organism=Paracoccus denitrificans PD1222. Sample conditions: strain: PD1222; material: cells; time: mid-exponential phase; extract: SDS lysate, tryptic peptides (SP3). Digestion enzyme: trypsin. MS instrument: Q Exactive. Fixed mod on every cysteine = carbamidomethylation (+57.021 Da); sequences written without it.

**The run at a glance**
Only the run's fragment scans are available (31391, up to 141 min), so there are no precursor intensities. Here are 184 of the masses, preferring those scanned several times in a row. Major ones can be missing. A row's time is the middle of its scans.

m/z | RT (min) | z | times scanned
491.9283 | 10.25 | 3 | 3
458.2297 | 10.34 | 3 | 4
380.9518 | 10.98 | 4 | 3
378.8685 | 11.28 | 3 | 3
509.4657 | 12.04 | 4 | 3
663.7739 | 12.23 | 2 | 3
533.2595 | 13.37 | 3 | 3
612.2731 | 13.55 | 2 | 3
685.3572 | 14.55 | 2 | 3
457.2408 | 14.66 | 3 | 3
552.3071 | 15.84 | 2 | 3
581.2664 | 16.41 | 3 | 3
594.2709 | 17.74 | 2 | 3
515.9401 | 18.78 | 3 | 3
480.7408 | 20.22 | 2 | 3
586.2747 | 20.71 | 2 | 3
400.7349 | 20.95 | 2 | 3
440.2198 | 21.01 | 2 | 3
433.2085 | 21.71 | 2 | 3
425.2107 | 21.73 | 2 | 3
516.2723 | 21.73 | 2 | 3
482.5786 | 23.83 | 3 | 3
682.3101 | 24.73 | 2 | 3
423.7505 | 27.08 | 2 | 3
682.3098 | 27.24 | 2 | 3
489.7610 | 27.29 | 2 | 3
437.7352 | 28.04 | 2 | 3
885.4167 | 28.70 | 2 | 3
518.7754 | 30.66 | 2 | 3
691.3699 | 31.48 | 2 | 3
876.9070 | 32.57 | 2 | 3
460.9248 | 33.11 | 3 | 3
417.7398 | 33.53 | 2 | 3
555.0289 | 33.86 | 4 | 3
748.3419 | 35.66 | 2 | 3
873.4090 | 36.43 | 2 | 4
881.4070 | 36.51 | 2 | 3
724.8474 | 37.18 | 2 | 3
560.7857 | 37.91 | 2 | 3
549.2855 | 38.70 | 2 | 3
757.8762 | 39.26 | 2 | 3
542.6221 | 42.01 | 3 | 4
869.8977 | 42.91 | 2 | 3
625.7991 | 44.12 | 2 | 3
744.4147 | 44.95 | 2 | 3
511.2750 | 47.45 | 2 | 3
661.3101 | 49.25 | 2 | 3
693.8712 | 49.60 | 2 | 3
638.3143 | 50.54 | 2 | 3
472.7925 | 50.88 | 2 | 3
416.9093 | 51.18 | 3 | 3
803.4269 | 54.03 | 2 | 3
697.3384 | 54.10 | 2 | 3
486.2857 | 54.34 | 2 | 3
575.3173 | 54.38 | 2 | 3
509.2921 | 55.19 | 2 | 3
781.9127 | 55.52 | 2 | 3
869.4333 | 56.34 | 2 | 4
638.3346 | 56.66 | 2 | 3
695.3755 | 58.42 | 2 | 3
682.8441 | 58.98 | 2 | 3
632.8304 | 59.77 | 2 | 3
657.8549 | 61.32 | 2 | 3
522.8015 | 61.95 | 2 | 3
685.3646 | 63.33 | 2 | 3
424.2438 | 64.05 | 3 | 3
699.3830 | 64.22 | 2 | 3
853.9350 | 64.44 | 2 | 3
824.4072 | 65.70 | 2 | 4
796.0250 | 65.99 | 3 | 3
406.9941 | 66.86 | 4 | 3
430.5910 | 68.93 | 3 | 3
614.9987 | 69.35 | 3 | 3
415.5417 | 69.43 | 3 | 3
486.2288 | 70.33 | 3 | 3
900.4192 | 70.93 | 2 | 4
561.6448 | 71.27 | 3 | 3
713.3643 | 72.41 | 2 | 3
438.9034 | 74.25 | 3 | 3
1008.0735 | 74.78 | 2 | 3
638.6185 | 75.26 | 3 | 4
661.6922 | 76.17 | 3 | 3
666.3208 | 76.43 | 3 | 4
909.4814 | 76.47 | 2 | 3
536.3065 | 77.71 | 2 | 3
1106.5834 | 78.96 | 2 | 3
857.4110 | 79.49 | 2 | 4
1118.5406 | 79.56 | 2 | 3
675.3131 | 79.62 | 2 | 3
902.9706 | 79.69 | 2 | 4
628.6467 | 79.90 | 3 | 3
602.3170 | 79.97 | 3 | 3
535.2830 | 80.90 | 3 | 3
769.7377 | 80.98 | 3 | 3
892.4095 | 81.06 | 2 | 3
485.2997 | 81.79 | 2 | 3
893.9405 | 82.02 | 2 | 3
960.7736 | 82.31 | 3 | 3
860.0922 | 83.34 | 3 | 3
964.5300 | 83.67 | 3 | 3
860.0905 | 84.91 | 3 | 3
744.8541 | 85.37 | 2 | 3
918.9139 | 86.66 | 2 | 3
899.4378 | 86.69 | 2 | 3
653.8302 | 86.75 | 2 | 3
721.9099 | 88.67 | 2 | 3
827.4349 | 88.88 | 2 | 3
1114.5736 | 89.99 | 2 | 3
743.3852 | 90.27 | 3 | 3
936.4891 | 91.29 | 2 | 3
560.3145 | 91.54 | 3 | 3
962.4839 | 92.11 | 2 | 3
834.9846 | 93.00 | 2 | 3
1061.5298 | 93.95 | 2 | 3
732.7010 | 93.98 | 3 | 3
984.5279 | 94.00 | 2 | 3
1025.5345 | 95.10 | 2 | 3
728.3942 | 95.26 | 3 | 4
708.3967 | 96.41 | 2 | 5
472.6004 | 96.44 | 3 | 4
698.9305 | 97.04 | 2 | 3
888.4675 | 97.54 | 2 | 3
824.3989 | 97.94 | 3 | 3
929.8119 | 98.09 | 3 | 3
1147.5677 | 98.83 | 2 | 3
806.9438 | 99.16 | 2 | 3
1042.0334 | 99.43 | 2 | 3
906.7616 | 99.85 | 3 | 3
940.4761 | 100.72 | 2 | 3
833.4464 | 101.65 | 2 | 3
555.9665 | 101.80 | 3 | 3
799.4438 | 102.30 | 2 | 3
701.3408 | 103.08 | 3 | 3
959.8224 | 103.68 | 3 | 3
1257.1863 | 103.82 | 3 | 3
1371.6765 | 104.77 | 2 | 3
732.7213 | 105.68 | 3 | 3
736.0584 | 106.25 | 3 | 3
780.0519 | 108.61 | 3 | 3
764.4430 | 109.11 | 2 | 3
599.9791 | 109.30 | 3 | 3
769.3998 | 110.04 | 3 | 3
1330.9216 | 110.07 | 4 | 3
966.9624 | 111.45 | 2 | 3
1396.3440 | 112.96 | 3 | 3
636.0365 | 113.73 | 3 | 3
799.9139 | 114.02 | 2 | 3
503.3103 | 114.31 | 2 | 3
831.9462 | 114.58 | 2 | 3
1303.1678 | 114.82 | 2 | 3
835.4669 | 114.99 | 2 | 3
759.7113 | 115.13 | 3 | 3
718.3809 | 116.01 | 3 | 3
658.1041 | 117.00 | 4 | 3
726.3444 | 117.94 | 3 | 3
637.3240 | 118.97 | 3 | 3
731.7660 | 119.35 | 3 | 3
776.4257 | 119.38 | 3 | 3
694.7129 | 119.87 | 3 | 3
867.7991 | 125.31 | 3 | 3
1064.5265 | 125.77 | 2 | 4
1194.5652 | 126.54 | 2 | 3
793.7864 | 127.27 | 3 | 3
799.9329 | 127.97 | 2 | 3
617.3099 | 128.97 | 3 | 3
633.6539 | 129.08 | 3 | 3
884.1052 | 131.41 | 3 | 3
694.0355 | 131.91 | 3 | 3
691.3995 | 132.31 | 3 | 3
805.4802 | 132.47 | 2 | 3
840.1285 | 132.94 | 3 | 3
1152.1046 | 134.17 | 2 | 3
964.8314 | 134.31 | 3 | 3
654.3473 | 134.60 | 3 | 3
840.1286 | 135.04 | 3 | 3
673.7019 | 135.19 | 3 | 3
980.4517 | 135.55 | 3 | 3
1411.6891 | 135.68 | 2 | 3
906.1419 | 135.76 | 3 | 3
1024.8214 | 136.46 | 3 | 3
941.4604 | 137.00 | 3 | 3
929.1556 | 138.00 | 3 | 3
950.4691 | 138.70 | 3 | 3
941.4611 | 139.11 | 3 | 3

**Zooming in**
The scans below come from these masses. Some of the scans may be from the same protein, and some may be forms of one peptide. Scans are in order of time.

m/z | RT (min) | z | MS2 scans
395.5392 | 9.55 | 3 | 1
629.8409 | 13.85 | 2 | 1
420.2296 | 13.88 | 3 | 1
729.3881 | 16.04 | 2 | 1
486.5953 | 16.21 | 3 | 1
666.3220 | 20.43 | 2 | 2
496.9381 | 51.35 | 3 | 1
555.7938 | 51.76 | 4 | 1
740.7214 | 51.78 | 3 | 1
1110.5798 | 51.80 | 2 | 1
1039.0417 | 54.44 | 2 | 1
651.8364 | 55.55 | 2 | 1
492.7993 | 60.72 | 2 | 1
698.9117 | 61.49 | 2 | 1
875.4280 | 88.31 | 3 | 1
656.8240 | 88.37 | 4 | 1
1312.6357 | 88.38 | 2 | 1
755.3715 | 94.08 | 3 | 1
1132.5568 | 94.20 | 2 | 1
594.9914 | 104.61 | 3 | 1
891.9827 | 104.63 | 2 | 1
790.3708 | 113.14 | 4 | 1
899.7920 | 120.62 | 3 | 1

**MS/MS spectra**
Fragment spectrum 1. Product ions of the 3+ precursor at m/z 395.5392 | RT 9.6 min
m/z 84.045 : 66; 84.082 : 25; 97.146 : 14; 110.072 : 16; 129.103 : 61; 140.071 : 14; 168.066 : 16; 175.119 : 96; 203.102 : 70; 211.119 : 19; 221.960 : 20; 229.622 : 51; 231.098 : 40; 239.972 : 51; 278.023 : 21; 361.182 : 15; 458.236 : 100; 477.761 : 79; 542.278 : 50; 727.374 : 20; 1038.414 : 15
Peak assignments:
- 458.236: b(4)+
- 175.119: y(1)+
- 477.761: y(9)++
- 203.102: a(2)+
- 84.045: imm(E-H2O)
- 229.622: b(4)++
- 542.278: y(10)++
- 231.098: b(2)+
- 727.374: b(7)+
- 361.182: y(3)+
Leading candidate: TEARPATPADR (confidence 99%)
From: Translation initiation factor IF-2 (infB, A1B587)

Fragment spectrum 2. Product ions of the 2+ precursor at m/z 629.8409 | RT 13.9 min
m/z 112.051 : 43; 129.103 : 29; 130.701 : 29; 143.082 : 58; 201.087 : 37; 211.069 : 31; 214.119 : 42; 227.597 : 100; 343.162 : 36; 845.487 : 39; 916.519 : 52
Peak assignments:
- 143.082: b(2)+
- 916.519: y(9)+
- 214.119: b(3)+
- 845.487: y(8)+
- 201.087: internal AE
- 343.162: b(4)+
- 129.103: y(1)-H2O+
Leading candidate: AAAEAAAVRAETK (confidence 90%)
From: Translation initiation factor IF-2 (infB, A1B587)

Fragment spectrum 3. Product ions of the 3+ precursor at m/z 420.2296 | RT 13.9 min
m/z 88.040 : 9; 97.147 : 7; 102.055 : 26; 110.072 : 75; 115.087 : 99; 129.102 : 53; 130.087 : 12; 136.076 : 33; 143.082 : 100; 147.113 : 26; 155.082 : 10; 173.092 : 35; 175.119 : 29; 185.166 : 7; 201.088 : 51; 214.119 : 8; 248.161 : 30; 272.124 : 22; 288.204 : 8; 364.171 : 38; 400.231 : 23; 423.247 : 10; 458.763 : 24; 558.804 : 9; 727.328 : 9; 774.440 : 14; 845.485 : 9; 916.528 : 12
The same neutral mass as scan 2, in a different charge state and at about the same time. The peaks in common include scan 2's b(2)+, b(3)+, y(8)+ and y(9)+.
Peak assignments:
- 143.082: b(2)+
- 115.087: a(2)+
- 129.102: y(1)-H2O+
- 201.088: internal AE
- 173.092: internal AE-CO
- 248.161: y(2)+
- 102.055: imm(E)
- 147.113: y(1)+
- 458.763: y(9)++
- 272.124: internal AAE
- 774.440: y(7)+
- 916.528: y(9)+
- 130.087: y(1)-NH3+
- 423.247: y(8)++
- 845.485: y(8)+
- 558.804: y(11)++
- 214.119: b(3)+
Leading candidate: AAAEAAAVRAETK (confidence 99%)
From: Translation initiation factor IF-2 (infB, A1B587)

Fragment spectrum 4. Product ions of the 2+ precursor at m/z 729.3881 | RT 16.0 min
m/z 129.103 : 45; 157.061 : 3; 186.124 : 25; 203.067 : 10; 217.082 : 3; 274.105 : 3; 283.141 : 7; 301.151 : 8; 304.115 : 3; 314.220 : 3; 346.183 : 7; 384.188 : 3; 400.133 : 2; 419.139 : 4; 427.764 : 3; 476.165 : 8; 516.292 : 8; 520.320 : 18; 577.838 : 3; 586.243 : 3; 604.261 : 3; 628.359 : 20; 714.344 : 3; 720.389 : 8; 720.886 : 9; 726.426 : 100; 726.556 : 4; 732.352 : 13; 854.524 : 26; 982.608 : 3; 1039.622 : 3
Peak assignments:
- 726.426: y(8)+
- 854.524: y(9)+
- 186.124: internal GK
- 628.359: y(13)++
- 520.320: y(11)++
- 732.352: b(7)+
- 203.067: b(2)+
- 720.886: p-NH3++
- 516.292: y(6)+
- 476.165: b(5)+
- 720.389: p-H2O++
- 301.151: internal DGK
- 346.183: y(4)+
- 419.139: b(4)+
- 314.220: internal GKK
- 1039.622: y(11)+
- 714.344: b(7)-H2O+
- 577.838: y(12)++
- 217.082: internal DT
- 274.105: internal TDG
- 304.115: b(3)+
- 604.261: b(6)+
- 586.243: b(6)-H2O+
- 982.608: y(10)+
- 427.764: y(9)++
Leading candidate: SDTDGKKPLGLGGGR (confidence 99%)
From: Translation initiation factor IF-2 (infB, A1B587)

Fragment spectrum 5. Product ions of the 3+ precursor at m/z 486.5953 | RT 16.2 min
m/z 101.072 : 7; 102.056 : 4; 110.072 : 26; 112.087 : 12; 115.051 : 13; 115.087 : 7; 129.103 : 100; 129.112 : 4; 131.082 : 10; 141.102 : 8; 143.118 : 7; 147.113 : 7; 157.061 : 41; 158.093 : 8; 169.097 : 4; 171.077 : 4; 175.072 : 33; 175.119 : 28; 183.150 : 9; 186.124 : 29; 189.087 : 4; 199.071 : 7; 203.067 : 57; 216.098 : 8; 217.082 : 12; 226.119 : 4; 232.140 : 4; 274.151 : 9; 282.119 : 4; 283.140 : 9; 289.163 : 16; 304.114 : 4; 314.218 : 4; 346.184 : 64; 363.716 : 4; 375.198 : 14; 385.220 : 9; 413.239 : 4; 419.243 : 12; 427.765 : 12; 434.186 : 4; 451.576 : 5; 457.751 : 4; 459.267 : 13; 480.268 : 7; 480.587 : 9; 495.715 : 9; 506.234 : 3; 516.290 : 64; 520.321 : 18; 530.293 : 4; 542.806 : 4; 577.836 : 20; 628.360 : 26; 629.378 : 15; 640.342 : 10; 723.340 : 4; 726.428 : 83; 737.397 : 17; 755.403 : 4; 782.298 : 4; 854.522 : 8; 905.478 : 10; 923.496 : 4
The same neutral mass as scan 4, at another charge and at about the same time. Shared peaks include scan 4's y(4)+, y(6)+, y(8)+, y(9)+, y(9)++, y(11)++, y(12)++ and y(13)++.
Peak assignments:
- 726.428: y(8)+
- 516.290: y(6)+
- 346.184: y(4)+
- 203.067: b(2)+
- 175.072: a(2)+
- 186.124: internal GK
- 175.119: y(1)+
- 628.360: y(13)++
- 577.836: y(12)++
- 520.321: y(11)++
- 289.163: y(3)+
- 629.378: y(7)+
- 115.051: internal GG
- 459.267: y(5)+
- 427.765: y(9)++
- 112.087: imm(R-NH3)
- 217.082: internal DT
- 419.243: y(13)+++
- 158.093: y(1)-NH3+
- 854.522: y(9)+
- 199.071: internal DT-H2O
- 363.716: y(8)++
- 129.112: imm(R)
- 189.087: internal DT-CO
- 232.140: y(2)+
- 314.218: internal GKK
- 304.114: b(3)+
Leading candidate: SDTDGKKPLGLGGGR (confidence 99%)
From: Translation initiation factor IF-2 (infB, A1B587)

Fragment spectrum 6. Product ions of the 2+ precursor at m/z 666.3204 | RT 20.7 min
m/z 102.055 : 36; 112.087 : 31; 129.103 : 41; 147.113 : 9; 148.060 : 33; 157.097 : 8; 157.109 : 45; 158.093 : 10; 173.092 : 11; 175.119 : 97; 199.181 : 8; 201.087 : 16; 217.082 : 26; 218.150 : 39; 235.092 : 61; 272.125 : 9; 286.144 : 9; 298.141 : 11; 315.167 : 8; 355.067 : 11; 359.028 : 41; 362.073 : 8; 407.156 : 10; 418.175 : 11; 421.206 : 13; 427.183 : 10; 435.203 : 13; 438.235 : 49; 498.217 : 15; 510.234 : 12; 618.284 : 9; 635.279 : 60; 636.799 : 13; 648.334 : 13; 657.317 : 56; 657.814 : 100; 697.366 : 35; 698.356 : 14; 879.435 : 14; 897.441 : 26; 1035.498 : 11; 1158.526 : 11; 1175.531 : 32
Peak assignments:
- 657.814: p-NH3++
- 175.119: y(1)+
- 635.279: y(5)+
- 657.317: p-H2O++
- 157.109: y(1)-H2O+
- 102.055: imm(E)
- 697.366: b(7)+
- 1175.531: y(11)+
- 112.087: imm(R-NH3)
- 897.441: b(9)+
- 201.087: internal AE
- 879.435: b(9)-H2O+
- 435.203: y(3)+
- 418.175: y(3)-NH3+
- 1158.526: y(11)-NH3+
- 173.092: internal AE-CO
- 158.093: y(1)-NH3+
Leading candidate: RPAGISDAEMER (confidence 90%)
From: Translation initiation factor IF-2 (infB, A1B587)

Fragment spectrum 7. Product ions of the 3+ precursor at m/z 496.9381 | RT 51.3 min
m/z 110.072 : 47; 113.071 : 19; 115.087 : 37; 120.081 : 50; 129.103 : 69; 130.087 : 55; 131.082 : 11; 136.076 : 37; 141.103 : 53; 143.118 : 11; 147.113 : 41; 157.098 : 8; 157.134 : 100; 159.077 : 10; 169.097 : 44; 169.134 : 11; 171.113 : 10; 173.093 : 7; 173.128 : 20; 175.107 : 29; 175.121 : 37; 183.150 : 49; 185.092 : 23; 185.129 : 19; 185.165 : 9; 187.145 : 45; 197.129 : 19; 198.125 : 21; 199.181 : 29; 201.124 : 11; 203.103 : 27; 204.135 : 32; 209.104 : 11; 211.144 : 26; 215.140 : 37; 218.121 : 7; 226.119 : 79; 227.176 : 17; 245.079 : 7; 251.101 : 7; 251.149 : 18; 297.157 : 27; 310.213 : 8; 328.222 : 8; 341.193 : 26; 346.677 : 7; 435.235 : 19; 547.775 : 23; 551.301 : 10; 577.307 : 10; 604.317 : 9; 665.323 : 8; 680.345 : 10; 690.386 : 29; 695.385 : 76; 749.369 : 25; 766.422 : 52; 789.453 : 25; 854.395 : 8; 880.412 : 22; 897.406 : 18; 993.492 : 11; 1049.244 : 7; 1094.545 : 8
Peak assignments:
- 129.103: y(1)-H2O+
- 130.087: y(1)-NH3+
- 141.103: a(2)+
- 110.072: imm(H)
- 169.097: b(2)+
- 147.113: y(1)+
- 204.135: y(2)+
- 341.193: y(3)+
- 749.369: y(7)+
- 547.775: y(10)++
- 880.412: y(8)+
- 993.492: y(9)+
- 604.317: y(11)++
- 328.222: internal IIT
- 1094.545: y(10)+
- 310.213: internal IIT-H2O
- 346.677: y(6)++
Leading candidate: APIITIMGHVDHGK (confidence 99%)
From: Translation initiation factor IF-2 (infB, A1B587)

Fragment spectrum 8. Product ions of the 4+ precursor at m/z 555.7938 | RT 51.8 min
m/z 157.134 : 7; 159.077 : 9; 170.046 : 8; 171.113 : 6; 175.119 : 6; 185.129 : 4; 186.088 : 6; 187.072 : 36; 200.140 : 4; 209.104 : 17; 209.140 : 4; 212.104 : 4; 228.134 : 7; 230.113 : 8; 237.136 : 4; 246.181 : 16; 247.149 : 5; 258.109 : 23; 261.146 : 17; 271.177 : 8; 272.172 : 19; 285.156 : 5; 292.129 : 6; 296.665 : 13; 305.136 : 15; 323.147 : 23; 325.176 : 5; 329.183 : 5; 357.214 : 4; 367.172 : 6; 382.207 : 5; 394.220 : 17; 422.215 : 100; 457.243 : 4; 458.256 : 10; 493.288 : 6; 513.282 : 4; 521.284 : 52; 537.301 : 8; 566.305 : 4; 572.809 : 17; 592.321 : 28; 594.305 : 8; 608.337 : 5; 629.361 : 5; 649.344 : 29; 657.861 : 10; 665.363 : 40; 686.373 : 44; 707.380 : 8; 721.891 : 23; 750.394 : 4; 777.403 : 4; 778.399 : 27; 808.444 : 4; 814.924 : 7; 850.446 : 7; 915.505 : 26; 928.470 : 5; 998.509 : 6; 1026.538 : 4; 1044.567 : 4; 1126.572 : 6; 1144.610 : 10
Peak assignments:
- 422.215: b(4)+
- 521.284: b(5)+
- 686.373: y(13)++
- 665.363: y(6)+
- 187.072: internal GE
- 649.344: b(7)+
- 592.321: b(6)+
- 915.505: y(8)+
- 258.109: internal AGE
- 323.147: b(3)+
- 721.891: y(14)++
- 209.104: b(2)+
- 572.809: y(10)++
- 261.146: b(5)++
- 394.220: a(4)+
- 246.181: y(2)+
- 305.136: b(3)-H2O+
- 296.665: b(6)++
- 1144.610: y(10)+
- 657.861: y(12)++
- 458.256: y(8)++
- 159.077: internal GE-CO
- 230.113: internal TQ
- 537.301: y(4)+
- 850.446: y(17)++
- 814.924: y(16)++
- 228.134: internal QV
- 171.113: internal VA
- 292.129: internal YQ
- 493.288: a(5)+
- 186.088: internal AN
- 367.172: internal TQH
- 382.207: y(10)+++
- 285.156: internal ANV
- 329.183: internal GGIT
- 325.176: b(7)++
- 608.337: y(5)+
- 1026.538: y(9)-NH3+
- 200.140: internal QV-CO
- 357.214: y(3)-NH3+
- 777.403: y(15)-H2O++
- 212.104: internal TQ-H2O
Leading candidate: HANVVAGEAGGITQHIGAYQVK (confidence 99%)
From: Translation initiation factor IF-2 (infB, A1B587)

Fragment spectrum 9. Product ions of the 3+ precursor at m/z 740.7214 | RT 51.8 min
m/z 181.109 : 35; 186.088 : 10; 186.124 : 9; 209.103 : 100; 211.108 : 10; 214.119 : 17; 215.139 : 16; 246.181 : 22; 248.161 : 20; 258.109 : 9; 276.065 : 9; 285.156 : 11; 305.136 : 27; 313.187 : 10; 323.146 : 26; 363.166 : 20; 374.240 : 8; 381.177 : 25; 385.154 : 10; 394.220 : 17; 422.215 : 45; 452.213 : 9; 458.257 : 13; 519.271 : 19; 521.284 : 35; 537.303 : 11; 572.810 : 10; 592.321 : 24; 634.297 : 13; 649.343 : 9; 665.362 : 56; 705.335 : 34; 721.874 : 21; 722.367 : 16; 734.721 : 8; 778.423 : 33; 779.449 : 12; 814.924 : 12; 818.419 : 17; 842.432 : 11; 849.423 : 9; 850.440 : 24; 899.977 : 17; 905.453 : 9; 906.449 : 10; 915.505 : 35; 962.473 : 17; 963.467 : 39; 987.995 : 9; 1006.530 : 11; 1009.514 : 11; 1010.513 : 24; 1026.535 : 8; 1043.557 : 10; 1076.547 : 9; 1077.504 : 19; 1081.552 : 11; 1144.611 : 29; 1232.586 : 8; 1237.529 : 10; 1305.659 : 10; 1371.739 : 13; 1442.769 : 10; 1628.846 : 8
Same neutral mass as scan 8, in a different charge state and at about the same time. Recurring here: that scan's y(4)+, y(6)+, y(8)+, y(8)++, y(10)+, y(10)++, y(16)++ and y(17)++.
Peak assignments:
- 209.103: b(2)+
- 665.362: y(6)+
- 422.215: b(4)+
- 963.467: b(11)+
- 915.505: y(8)+
- 521.284: b(5)+
- 181.109: a(2)+
- 1144.611: y(10)+
- 305.136: b(3)-H2O+
- 323.146: b(3)+
- 850.440: y(17)++
- 592.321: b(6)+
- 246.181: y(2)+
- 363.166: internal AYQ
- 394.220: a(4)+
- 214.119: internal NV
- 899.977: y(18)++
- 215.139: internal IT
- 1371.739: y(13)+
- 458.257: y(8)++
- 814.924: y(16)++
- 285.156: internal ANV
- 1006.530: y(20)++
- 842.432: b(18)++
- 537.303: y(4)+
- 1305.659: b(14)+
- 1043.557: y(9)+
- 186.088: internal AN
- 572.810: y(10)++
- 1442.769: y(14)+
- 313.187: internal NVV
- 906.449: b(10)+
- 186.124: internal NV-CO
- 849.423: b(9)+
- 987.995: b(20)++
- 258.109: internal AGE
- 649.343: b(7)+
- 1076.547: b(12)+
- 1026.535: y(9)-NH3+
- 1628.846: y(16)+
- 734.721: p-H2O+++
- 374.240: y(3)+
Leading candidate: HANVVAGEAGGITQHIGAYQVK (confidence 99%)
From: Translation initiation factor IF-2 (infB, A1B587)
Another precursor seems to contribute: ELCDGSIADAAMAR, 2+, precursor 740.33. Ions: y(5)+ 519.271, y(6)+ 634.297, y(7)+ 705.335, y(8)+ 818.419, y(9)+ 905.453, y(10)+ 962.473, y(11)+ 1077.504, y(12)+ 1237.529

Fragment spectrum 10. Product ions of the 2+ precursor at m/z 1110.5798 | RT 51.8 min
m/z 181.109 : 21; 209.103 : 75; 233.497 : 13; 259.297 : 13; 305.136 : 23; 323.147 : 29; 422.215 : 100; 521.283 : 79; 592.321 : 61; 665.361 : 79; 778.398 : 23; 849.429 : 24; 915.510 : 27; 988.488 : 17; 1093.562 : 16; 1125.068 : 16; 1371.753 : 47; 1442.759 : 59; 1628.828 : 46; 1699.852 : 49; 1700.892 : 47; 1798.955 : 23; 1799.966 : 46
The same neutral mass as scan 8, at another charge and at about the same time. The peaks in common include scan 8's b(2)+, b(3)+, b(4)+, b(5)+, b(6)+, y(6)+ and y(8)+.
Peak assignments:
- 422.215: b(4)+
- 665.361: y(6)+
- 521.283: b(5)+
- 209.103: b(2)+
- 592.321: b(6)+
- 1442.759: y(14)+
- 1699.852: y(17)+
- 1371.753: y(13)+
- 1628.828: y(16)+
- 1799.966: y(18)+ iso1
- 323.147: b(3)+
- 915.510: y(8)+
- 849.429: b(9)+
- 778.398: b(8)+
- 305.136: b(3)-H2O+
- 1798.955: y(18)+
- 181.109: a(2)+
Leading candidate: HANVVAGEAGGITQHIGAYQVK (confidence 90%)
From: Translation initiation factor IF-2 (infB, A1B587)

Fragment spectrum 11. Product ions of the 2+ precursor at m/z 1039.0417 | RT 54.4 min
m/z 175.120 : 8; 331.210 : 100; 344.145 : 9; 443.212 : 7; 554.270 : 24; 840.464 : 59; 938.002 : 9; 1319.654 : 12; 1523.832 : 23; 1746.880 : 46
Peak assignments:
- 331.210: y(3)+
- 840.464: y(16)++
- 1746.880: b(17)+
- 554.270: b(5)+
- 1523.832: y(15)+
- 175.120: y(1)+
Leading candidate: ANPDRPAQGAVIEAQLDVGR (confidence 90%)
From: Translation initiation factor IF-2 (infB, A1B587)

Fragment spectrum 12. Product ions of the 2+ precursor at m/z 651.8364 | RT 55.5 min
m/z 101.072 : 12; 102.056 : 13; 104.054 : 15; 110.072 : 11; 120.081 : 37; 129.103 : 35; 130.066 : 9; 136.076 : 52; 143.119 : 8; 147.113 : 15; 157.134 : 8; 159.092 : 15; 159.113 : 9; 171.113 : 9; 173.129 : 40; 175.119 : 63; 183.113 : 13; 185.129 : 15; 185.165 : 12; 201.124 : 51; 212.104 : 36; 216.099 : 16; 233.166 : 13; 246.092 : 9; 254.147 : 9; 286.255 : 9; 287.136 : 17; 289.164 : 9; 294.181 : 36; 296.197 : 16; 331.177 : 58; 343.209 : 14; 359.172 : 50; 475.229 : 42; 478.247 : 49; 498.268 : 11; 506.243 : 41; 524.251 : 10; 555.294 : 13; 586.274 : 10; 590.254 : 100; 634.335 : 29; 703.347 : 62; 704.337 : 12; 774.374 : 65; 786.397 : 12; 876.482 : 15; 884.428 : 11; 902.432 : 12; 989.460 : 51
Peak assignments:
- 590.254: y(6)+
- 774.374: y(8)+
- 175.119: y(1)+
- 703.347: y(7)+
- 201.124: b(2)+
- 989.460: y(10)+
- 475.229: y(5)+
- 173.129: a(2)+
- 287.136: internal SQA
- 296.197: b(3)-H2O+
- 216.099: internal SQ
- 185.129: internal AL
- 102.056: imm(E)
- 183.113: b(2)-H2O+
- 902.432: y(9)+
- 101.072: imm(Q)
- 884.428: y(9)-H2O+
- 289.164: y(3)+
- 157.134: internal AL-CO
Leading candidate: LSLSQALDGEGGR (confidence 99%)
From: Translation initiation factor IF-2 (infB, A1B587)

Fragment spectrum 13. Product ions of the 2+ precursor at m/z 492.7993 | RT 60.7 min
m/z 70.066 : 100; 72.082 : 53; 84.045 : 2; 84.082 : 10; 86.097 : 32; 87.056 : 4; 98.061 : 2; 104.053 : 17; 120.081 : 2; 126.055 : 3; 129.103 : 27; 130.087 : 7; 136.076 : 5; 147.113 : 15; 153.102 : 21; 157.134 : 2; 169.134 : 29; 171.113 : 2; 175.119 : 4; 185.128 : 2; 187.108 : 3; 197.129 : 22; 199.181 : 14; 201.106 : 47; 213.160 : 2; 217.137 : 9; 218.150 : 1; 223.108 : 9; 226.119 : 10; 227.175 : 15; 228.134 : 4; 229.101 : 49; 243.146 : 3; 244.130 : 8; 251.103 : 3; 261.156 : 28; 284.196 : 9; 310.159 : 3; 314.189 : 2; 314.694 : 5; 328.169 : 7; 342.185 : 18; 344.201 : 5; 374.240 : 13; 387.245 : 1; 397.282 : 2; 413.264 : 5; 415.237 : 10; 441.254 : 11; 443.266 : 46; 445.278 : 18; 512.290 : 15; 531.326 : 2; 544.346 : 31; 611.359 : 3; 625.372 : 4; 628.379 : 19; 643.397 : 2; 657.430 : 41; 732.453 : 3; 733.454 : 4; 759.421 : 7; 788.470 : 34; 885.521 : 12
Peak assignments:
- 70.066: imm(P)
- 72.082: imm(V)
- 229.101: internal PM
- 201.106: internal PM-CO
- 443.266: y(8)++
- 657.430: y(6)+
- 788.470: y(7)+
- 86.097: imm(L/I)
- 544.346: y(5)+
- 169.134: a(2)+
- 261.156: y(2)+
- 129.103: y(1)-H2O+
- 197.129: b(2)+
- 342.185: internal PMI
- 445.278: y(4)+
- 104.053: imm(M)
- 512.290: internal PMIVA
- 147.113: y(1)+
- 374.240: y(3)+
- 885.521: y(8)+
- 441.254: b(4)+
- 84.082: imm(K-NH3)
- 415.237: internal MIVA
- 284.196: internal IVA
- 244.130: y(2)-NH3+
- 328.169: b(3)+
- 130.087: y(1)-NH3+
- 344.201: internal MIV
- 625.372: internal PMIVAI
- 228.134: internal IN
- 87.056: imm(N)
- 243.146: y(2)-H2O+
- 611.359: b(6)+
- 310.159: b(3)-H2O+
- 213.160: internal IV
- 185.128: internal AI
- 171.113: internal VA
- 397.282: internal IVAI
- 157.134: internal AI-CO
Leading candidate: VPMIVAINK (confidence 99%)
From: Translation initiation factor IF-2 (infB, A1B587)

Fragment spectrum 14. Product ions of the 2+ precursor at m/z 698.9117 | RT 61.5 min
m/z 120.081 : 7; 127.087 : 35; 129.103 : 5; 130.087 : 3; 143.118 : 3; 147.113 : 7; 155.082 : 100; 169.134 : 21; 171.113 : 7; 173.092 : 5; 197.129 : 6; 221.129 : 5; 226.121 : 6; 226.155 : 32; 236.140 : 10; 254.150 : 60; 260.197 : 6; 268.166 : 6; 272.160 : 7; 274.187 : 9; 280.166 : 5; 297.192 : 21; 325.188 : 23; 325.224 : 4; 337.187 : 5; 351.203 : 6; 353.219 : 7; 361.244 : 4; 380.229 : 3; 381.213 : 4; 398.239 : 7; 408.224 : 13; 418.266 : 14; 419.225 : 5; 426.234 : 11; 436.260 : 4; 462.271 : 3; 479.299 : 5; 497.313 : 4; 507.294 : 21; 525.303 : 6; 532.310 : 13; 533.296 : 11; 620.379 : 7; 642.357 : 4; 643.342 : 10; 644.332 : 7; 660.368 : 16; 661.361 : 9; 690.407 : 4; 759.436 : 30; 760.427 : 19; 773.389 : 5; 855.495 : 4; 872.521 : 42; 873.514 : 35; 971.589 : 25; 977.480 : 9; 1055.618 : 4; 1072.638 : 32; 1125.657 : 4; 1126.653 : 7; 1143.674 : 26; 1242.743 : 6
Peak assignments:
- 155.082: b(2)+
- 254.150: b(3)+
- 872.521: y(8)+
- 127.087: a(2)+
- 1072.638: y(10)+
- 226.155: a(3)+
- 759.436: y(7)+
- 1143.674: y(11)+
- 971.589: y(9)+
- 325.188: b(4)+
- 297.192: a(4)+
- 507.294: b(6)-H2O+
- 169.134: internal PV-CO
- 660.368: y(6)+
- 418.266: y(4)+
- 408.224: b(5)-H2O+
- 532.310: y(5)+
- 426.234: b(5)+
- 236.140: b(3)-H2O+
- 643.342: y(6)-NH3+
- 272.160: internal VAT
- 1126.653: y(11)-NH3+
- 171.113: internal VA
- 398.239: a(5)+
- 620.379: b(7)-H2O+
- 147.113: y(1)+
- 525.303: b(6)+
- 1242.743: y(12)+
- 268.166: internal PVA
- 197.129: internal PV
- 260.197: y(2)+
- 173.092: internal AT
- 129.103: y(1)-H2O+
- 361.244: y(3)+
- 1125.657: y(11)-H2O+
- 1055.618: y(10)-NH3+
- 855.495: y(8)-NH3+
- 642.357: y(6)-H2O+
- 143.118: internal VA-CO
- 130.087: y(1)-NH3+
Leading candidate: GPVATVLVQNGTLK (confidence 99%)
From: Translation initiation factor IF-2 (infB, A1B587)

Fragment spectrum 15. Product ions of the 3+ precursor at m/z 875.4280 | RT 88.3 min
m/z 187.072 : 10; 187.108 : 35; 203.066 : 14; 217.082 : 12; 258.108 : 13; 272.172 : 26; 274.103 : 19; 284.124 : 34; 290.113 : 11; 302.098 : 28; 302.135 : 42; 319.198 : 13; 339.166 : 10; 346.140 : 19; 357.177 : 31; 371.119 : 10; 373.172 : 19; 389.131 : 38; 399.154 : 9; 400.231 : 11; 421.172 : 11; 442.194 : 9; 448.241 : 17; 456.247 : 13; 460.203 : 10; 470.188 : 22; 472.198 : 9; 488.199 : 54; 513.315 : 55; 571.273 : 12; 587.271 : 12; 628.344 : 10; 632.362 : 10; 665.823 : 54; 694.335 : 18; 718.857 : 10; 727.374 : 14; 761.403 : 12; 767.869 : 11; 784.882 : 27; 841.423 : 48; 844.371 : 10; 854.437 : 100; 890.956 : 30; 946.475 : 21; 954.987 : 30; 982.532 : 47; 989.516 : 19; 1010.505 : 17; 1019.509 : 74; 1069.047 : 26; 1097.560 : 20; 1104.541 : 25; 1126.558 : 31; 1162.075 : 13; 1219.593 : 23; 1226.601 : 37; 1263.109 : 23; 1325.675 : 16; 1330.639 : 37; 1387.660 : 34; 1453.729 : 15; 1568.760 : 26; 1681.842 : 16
Peak assignments:
- 854.437: y(7)+
- 1019.509: y(17)++
- 513.315: y(4)+
- 488.199: b(5)+
- 841.423: y(14)++
- 982.532: y(8)+
- 302.135: b(3)+
- 389.131: internal SDAD
- 1226.601: y(10)+
- 187.108: b(2)+
- 284.124: b(3)-H2O+
- 1126.558: y(19)++
- 357.177: internal VEQ
- 890.956: y(15)++
- 954.987: y(16)++
- 302.098: internal DAD
- 784.882: y(13)++
- 272.172: y(2)+
- 1568.760: y(13)+
- 1069.047: y(18)++
- 1263.109: y(22)++
- 1219.593: y(21)++
- 470.188: b(5)-H2O+
- 946.475: y(16)-NH3++
- 1097.560: y(9)+
- 373.172: b(4)+
- 274.103: internal SDA
- 1010.505: y(17)-H2O++
- 1325.675: y(11)+
- 1681.842: y(14)+
- 1453.729: y(12)+
- 727.374: y(12)++
- 203.066: internal SD
- 1162.075: y(20)++
- 456.247: internal VEQV
- 258.108: internal EQ
- 587.271: b(6)+
- 400.231: y(3)+
- 718.857: y(12)-NH3++
- 844.371: b(8)+
- 187.072: internal DA
- 628.344: y(5)+
- 460.203: a(5)+
- 339.166: internal VEQ-H2O
Leading candidate: VSDADVEQVIDQVEDKPEDLQPR (confidence 99%)
From: Translation initiation factor IF-2 (infB, A1B587)

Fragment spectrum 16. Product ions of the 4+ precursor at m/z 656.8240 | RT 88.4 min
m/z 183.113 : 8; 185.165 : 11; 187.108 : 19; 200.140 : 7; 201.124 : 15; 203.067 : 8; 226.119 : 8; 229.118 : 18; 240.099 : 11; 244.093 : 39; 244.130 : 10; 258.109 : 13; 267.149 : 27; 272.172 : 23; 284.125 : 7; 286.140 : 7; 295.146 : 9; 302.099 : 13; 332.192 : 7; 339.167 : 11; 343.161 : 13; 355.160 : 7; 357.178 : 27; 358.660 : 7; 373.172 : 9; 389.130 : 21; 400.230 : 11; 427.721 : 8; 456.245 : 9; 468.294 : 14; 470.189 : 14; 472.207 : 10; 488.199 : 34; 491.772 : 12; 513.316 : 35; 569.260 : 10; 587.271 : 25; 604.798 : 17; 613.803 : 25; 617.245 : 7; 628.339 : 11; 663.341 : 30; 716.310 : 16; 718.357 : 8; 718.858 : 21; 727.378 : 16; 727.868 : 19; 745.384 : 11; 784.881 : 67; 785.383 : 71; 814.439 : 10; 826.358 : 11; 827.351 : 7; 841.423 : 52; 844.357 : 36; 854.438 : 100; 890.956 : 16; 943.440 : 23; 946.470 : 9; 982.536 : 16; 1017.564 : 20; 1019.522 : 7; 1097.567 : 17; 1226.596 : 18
The same neutral mass as scan 15, in a different charge state and at about the same time. Recurring here: that scan's y(8)+, y(9)+, y(10)+, y(12)++, y(13)++, y(14)++, y(15)++ and y(17)++.
Peak assignments:
- 854.438: y(7)+
- 785.383: y(13)++ iso1
- 784.881: y(13)++
- 841.423: y(14)++
- 244.093: internal DQ
- 844.357: b(8)+
- 513.316: y(4)+
- 488.199: b(5)+
- 663.341: y(11)++
- 357.178: internal VEQ
- 587.271: b(6)+
- 613.803: y(10)++
- 943.440: b(9)+
- 272.172: y(2)+
- 389.130: internal SDAD
- 718.858: y(12)-NH3++
- 187.108: b(2)+
- 1226.596: y(10)+
- 229.118: internal VE
- 1097.567: y(9)+
- 604.798: y(10)-H2O++
- 727.378: y(12)++
- 982.536: y(8)+
- 890.956: y(15)++
- 716.310: b(7)+
- 201.124: internal VE-CO
- 470.189: b(5)-H2O+
- 343.161: internal DQV
- 258.109: internal EQ
- 302.099: internal DAD
- 491.772: y(8)++
- 240.099: internal EQ-H2O
- 339.167: internal VEQ-H2O
- 628.339: y(5)+
- 400.230: y(3)+
- 826.358: b(8)-H2O+
- 244.130: internal DK
- 472.207: internal DVEQ
- 569.260: b(6)-H2O+
- 373.172: b(4)+
- 456.245: internal VEQV
- 946.470: y(16)-NH3++
- 427.721: y(7)++
- 718.357: y(12)-H2O++
- 226.119: internal QP
- 203.067: internal SD
- 827.351: b(8)-NH3+
- 286.140: internal ADV
- 284.125: b(3)-H2O+
- 1019.522: y(17)++
- 355.160: b(4)-H2O+
Leading candidate: VSDADVEQVIDQVEDKPEDLQPR (confidence 99%)
From: Translation initiation factor IF-2 (infB, A1B587)

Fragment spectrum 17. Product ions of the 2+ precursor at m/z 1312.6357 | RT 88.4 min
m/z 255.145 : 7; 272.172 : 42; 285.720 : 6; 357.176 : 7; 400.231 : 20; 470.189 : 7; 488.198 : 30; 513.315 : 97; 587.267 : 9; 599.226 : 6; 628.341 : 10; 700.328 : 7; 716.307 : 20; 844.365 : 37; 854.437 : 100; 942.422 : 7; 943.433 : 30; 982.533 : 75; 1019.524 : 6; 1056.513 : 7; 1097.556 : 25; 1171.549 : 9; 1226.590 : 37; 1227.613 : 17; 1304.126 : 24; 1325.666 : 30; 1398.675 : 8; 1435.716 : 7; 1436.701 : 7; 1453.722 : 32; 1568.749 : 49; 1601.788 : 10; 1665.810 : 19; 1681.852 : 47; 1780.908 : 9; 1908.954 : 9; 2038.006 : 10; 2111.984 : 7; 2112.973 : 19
The same neutral mass as scan 15, in a different charge state and at about the same time. The peaks in common include that scan's y(7)+, y(8)+, y(9)+, y(10)+, y(11)+, y(12)+, y(13)+ and y(14)+.
Peak assignments:
- 854.437: y(7)+
- 513.315: y(4)+
- 982.533: y(8)+
- 1568.749: y(13)+
- 1681.852: y(14)+
- 272.172: y(2)+
- 844.365: b(8)+
- 1226.590: y(10)+
- 1453.722: y(12)+
- 488.198: b(5)+
- 943.433: b(9)+
- 1325.666: y(11)+
- 1097.556: y(9)+
- 1304.126: p-NH3++
- 716.307: b(7)+
- 400.231: y(3)+
- 628.341: y(5)+
- 2038.006: y(17)+
- 1171.549: b(11)+
- 1780.908: y(15)+
- 587.267: b(6)+
- 1908.954: y(16)+
- 1398.675: b(13)+
- 2111.984: b(19)+
- 1435.716: y(12)-H2O+
- 470.189: b(5)-H2O+
- 1056.513: b(10)+
- 357.176: internal VEQ
- 1436.701: y(12)-NH3+
- 255.145: y(2)-NH3+
Leading candidate: VSDADVEQVIDQVEDKPEDLQPR (confidence 99%)
From: Translation initiation factor IF-2 (infB, A1B587)

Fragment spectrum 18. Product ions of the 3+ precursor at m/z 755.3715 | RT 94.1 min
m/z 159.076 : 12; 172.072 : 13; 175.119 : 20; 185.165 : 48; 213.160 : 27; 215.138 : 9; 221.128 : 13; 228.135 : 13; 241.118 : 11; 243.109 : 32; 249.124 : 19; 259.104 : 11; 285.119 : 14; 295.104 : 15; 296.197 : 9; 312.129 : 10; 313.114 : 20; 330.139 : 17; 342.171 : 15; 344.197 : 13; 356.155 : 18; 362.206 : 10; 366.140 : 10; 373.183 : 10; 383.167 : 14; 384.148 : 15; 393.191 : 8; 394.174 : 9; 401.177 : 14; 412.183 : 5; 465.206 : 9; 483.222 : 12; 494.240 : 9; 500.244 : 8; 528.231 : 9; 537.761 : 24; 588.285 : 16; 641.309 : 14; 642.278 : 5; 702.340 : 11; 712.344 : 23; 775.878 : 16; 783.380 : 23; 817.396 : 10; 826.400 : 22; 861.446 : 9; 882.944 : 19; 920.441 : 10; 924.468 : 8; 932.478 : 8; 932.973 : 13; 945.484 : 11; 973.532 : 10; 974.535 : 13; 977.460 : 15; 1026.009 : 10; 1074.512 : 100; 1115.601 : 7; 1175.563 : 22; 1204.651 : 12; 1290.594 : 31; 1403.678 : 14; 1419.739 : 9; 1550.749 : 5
Peak assignments:
- 1074.512: y(10)+
- 185.165: internal VL-CO
- 243.109: internal NGA
- 1290.594: y(12)+
- 213.160: internal VL
- 537.761: y(10)++
- 783.380: y(7)+
- 712.344: y(6)+
- 1175.563: y(11)+
- 826.400: y(15)++
- 175.119: y(1)+
- 313.114: b(4)-NH3+
- 882.944: y(16)++
- 249.124: internal TF
- 330.139: b(4)+
- 775.878: y(14)++
- 588.285: y(11)++
- 384.148: b(5)-NH3+
- 977.460: y(9)+
- 401.177: b(5)+
- 641.309: y(5)+
- 383.167: b(5)-H2O+
- 1403.678: y(13)+
- 228.135: internal GAV
- 172.072: internal NG
- 932.973: y(17)++ iso1
- 221.128: internal TF-CO
- 344.197: internal LTF-H2O
- 974.535: b(10)+
- 159.076: b(2)+
- 483.222: b(6)-NH3+
- 702.340: y(13)++
- 259.104: internal SNG
- 312.129: b(4)-H2O+
- 920.441: y(8)+
- 817.396: y(15)-H2O++
- 362.206: internal LTF
- 373.183: a(5)+
- 861.446: b(9)+
- 494.240: y(4)+
- 215.138: internal LT
- 393.191: y(3)+
- 500.244: b(6)+
- 932.478: y(17)++
- 1550.749: y(14)+
Leading candidate: ASNGAVLTFLDTPGHAAFTSMR (confidence 90%)
From: Translation initiation factor IF-2 (infB, A1B587)

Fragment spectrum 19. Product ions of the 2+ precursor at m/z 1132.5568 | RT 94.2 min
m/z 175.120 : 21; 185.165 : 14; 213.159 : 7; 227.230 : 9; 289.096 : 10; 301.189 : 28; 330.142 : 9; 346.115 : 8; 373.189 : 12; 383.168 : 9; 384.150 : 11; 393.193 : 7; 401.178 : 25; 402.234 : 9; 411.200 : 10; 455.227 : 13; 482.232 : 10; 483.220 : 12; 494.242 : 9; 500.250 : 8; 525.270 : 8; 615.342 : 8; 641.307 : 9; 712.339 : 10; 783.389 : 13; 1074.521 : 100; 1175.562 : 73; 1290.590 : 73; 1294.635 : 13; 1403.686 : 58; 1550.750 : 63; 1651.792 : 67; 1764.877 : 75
The same neutral mass as scan 18, at another charge and at about the same time. Recurring here: that scan's y(5)+, y(6)+, y(7)+, y(10)+, y(11)+, y(12)+, y(13)+ and y(14)+.
Peak assignments:
- 1074.521: y(10)+
- 1764.877: y(16)+
- 1175.562: y(11)+
- 1290.590: y(12)+
- 1651.792: y(15)+
- 1550.750: y(14)+
- 1403.686: y(13)+
- 401.178: b(5)+
- 175.120: y(1)+
- 185.165: internal VL-CO
- 783.389: y(7)+
- 483.220: b(6)-NH3+
- 384.150: b(5)-NH3+
- 482.232: b(6)-H2O+
- 712.339: y(6)+
- 641.307: y(5)+
- 330.142: b(4)+
- 494.242: y(4)+
- 383.168: b(5)-H2O+
- 500.250: b(6)+
- 393.193: y(3)+
- 213.159: internal VL
Leading candidate: ASNGAVLTFLDTPGHAAFTSMR (confidence 99%)
From: Translation initiation factor IF-2 (infB, A1B587)

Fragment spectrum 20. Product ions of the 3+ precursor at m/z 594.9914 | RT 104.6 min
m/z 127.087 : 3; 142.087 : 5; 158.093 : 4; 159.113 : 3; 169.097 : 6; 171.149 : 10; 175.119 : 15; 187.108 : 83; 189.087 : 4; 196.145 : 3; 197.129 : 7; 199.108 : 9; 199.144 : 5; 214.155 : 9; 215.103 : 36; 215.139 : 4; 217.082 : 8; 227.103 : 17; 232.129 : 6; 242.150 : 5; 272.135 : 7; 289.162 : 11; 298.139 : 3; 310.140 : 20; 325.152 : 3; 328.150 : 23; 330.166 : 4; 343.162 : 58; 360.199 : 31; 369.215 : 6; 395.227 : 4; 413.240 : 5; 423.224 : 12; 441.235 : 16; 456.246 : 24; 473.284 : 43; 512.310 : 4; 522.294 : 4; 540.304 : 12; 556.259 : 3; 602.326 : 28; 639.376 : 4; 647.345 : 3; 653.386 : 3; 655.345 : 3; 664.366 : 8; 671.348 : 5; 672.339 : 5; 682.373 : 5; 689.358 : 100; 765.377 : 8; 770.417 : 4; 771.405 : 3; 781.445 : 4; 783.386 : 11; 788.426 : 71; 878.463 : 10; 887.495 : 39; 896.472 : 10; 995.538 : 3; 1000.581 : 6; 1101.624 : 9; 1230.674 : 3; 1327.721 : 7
Peak assignments:
- 689.358: y(6)+
- 187.108: a(2)+
- 788.426: y(7)+
- 343.162: b(3)+
- 473.284: y(4)+
- 887.495: y(8)+
- 215.103: b(2)+
- 360.199: y(3)+
- 602.326: y(5)+
- 456.246: b(4)+
- 328.150: internal PET
- 310.140: internal PET-H2O
- 227.103: internal PE
- 441.235: internal LPET
- 175.119: y(1)+
- 540.304: internal PETIV
- 783.386: b(7)+
- 289.162: y(2)+
- 171.149: internal VV-CO
- 878.463: b(8)-H2O+
- 896.472: b(8)+
- 199.108: internal PE-CO
- 214.155: internal QL-CO
- 1101.624: y(10)+
- 217.082: internal SE
- 664.366: y(12)++
- 765.377: b(7)-H2O+
- 272.135: y(2)-NH3+
- 1327.721: y(12)+
- 197.129: internal TI-H2O
- 1000.581: y(9)+
- 199.144: internal VV
- 242.150: internal QL
- 671.348: y(6)-H2O+
- 189.087: internal SE-CO
- 215.139: internal TI
- 330.166: internal SEL
- 639.376: internal PETIVV
- 770.417: y(7)-H2O+
- 158.093: y(1)-NH3+
- 995.538: b(9)+
- 1230.674: y(11)+
- 771.405: y(7)-NH3+
- 325.152: b(3)-H2O+
Leading candidate: DVQLPETIVVSELANR (confidence 99%)
From: Translation initiation factor IF-2 (infB, A1B587)

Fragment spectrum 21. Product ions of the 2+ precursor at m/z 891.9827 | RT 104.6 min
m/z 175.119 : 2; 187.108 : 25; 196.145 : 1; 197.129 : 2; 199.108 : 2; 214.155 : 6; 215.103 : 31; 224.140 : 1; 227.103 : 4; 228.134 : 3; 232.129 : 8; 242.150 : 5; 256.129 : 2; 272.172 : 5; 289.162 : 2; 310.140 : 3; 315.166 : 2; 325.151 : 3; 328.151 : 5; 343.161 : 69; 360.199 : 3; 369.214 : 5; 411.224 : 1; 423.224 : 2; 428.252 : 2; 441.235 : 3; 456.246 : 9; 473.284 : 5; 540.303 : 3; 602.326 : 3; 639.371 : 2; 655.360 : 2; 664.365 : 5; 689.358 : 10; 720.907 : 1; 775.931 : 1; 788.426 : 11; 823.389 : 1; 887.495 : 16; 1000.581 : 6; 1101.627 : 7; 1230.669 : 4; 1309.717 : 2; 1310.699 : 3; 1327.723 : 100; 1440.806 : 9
The same neutral mass as scan 20, in a different charge state and at about the same time. Recurring here: scan 20's y(6)+, y(7)+, y(8)+, y(9)+, y(10)+, y(11)+, y(12)+ and y(12)++.
Peak assignments:
- 1327.723: y(12)+
- 343.161: b(3)+
- 215.103: b(2)+
- 187.108: a(2)+
- 887.495: y(8)+
- 788.426: y(7)+
- 689.358: y(6)+
- 456.246: b(4)+
- 1440.806: y(13)+
- 1101.627: y(10)+
- 214.155: internal QL-CO
- 1000.581: y(9)+
- 242.150: internal QL
- 664.365: y(12)++
- 328.151: internal PET
- 473.284: y(4)+
- 227.103: internal PE
- 1230.669: y(11)+
- 441.235: internal LPET
- 540.303: internal PETIV
- 228.134: internal VQ
- 360.199: y(3)+
- 310.140: internal PET-H2O
- 602.326: y(5)+
- 325.151: b(3)-H2O+
- 175.119: y(1)+
- 655.360: y(12)-H2O++
- 1309.717: y(12)-H2O+
- 289.162: y(2)+
- 199.108: internal PE-CO
- 315.166: a(3)+
- 639.371: internal PETIVV
- 428.252: a(4)+
- 720.907: y(13)++
- 775.931: y(14)-H2O++
Leading candidate: DVQLPETIVVSELANR (confidence 99%)
From: Translation initiation factor IF-2 (infB, A1B587)

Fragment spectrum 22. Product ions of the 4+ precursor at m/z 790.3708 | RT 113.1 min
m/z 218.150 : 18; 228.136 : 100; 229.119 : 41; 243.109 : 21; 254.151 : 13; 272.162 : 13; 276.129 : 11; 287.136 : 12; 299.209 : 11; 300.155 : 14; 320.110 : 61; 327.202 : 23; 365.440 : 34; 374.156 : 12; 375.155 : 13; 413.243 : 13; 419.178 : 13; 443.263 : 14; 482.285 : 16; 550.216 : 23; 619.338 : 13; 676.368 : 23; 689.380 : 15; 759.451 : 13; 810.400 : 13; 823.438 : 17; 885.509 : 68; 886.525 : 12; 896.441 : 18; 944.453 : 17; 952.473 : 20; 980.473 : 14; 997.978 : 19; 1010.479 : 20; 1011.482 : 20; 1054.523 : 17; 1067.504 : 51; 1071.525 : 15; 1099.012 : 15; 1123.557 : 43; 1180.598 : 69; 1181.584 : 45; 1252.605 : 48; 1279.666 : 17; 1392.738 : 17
Peak assignments:
- 1180.598: y(10)+
- 320.110: b(3)+
- 1067.504: y(9)+
- 550.216: b(5)+
- 676.368: y(6)+
- 952.473: y(8)+
- 997.978: y(18)++
- 896.441: y(16)-NH3++
- 1279.666: y(11)+
- 823.438: y(7)+
- 1392.738: y(12)+
- 1054.523: y(19)++
- 482.285: y(4)+
- 300.155: internal IDA
- 413.243: internal AELV
- 272.162: internal VTA
- 419.178: internal GMMV
- 619.338: y(5)+
- 254.151: internal VTA-H2O
- 287.136: internal TAN
Leading candidate: MGMMVTANQSIDADTAELVIDEFGHHAVR (confidence 90%)
From: Translation initiation factor IF-2 (infB, A1B587)

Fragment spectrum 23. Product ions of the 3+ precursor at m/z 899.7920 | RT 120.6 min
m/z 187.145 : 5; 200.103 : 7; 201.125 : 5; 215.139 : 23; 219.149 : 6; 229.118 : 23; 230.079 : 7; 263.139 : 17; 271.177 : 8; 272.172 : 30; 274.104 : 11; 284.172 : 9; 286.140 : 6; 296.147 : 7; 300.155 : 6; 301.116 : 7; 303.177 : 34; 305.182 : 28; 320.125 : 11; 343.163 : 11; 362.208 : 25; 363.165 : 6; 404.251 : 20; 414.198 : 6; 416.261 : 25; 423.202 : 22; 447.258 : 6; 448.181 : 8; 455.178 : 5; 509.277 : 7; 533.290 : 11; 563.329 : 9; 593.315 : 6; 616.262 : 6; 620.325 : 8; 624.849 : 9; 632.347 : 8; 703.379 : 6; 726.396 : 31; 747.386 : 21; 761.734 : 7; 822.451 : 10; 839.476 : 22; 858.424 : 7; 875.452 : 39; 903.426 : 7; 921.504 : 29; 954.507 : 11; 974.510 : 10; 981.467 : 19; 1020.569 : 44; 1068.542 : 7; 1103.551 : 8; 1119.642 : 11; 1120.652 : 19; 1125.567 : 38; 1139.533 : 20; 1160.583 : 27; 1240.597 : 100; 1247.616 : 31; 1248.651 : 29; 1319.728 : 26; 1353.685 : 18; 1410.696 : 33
Peak assignments:
- 1240.597: b(23)++
- 1020.569: b(9)+
- 875.452: y(8)+
- 1247.616: y(12)+
- 921.504: b(8)+
- 305.182: y(3)+
- 1160.583: y(11)+
- 1319.728: b(12)+
- 229.118: internal DL
- 747.386: y(7)+
- 404.251: y(4)+
- 274.104: internal SGE
- 533.290: y(5)+
- 1119.642: b(10)+
- 343.163: internal VQD
- 822.451: b(7)+
- 974.510: y(9)+
- 624.849: b(11)++
- 1103.551: y(10)+
- 858.424: y(8)-NH3+
- 300.155: internal VEA
- 286.140: internal GEV
- 414.198: internal GEVQ
- 201.125: y(2)-NH3+
Leading candidate: TDLLLHEVVVEAMSGEVQDVEVSAK (confidence 98%)
From: Translation initiation factor IF-2 (infB, A1B587)

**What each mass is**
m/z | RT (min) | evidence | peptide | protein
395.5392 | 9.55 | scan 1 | TEARPATPADR | infB
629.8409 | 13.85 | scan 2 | AAAEAAAVRAETK | infB
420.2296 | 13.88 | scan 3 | AAAEAAAVRAETK | infB
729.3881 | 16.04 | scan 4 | SDTDGKKPLGLGGGR | infB
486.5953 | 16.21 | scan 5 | SDTDGKKPLGLGGGR | infB
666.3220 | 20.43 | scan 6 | RPAGISDAEMER | infB
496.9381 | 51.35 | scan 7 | APIITIMGHVDHGK | infB
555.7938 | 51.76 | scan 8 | HANVVAGEAGGITQHIGAYQVK | infB
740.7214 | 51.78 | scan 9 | HANVVAGEAGGITQHIGAYQVK | infB
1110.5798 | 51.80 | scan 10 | HANVVAGEAGGITQHIGAYQVK | infB
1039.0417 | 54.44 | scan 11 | ANPDRPAQGAVIEAQLDVGR | infB
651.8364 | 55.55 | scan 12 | LSLSQALDGEGGR | infB
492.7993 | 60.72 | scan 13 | VPMIVAINK | infB
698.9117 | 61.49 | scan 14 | GPVATVLVQNGTLK | infB
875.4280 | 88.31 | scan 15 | VSDADVEQVIDQVEDKPEDLQPR | infB
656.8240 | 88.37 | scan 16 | VSDADVEQVIDQVEDKPEDLQPR | infB
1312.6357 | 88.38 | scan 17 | VSDADVEQVIDQVEDKPEDLQPR | infB
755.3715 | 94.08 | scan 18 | ASNGAVLTFLDTPGHAAFTSMR | infB
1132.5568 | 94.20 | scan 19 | ASNGAVLTFLDTPGHAAFTSMR | infB
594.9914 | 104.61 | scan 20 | DVQLPETIVVSELANR | infB
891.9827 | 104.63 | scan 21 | DVQLPETIVVSELANR | infB
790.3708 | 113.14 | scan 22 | MGMMVTANQSIDADTAELVIDEFGHHAVR | infB
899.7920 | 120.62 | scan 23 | TDLLLHEVVVEAMSGEVQDVEVSAK | infB

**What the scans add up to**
- Scans 1, 2, 3, 4, 5, 6, 7, 8, 9, 10, 11, 12, 13, 14, 15, 16, 17, 18, 19, 20, 21, 22 and 23: 15 peptides of Translation initiation factor IF-2 (infB, A1B587). These scans cover residues 2-16, 69-80, 160-183, 223-235, 266-281, 296-361, 370-413, 449-457, 470-494 and 517-550 of its 848 residues.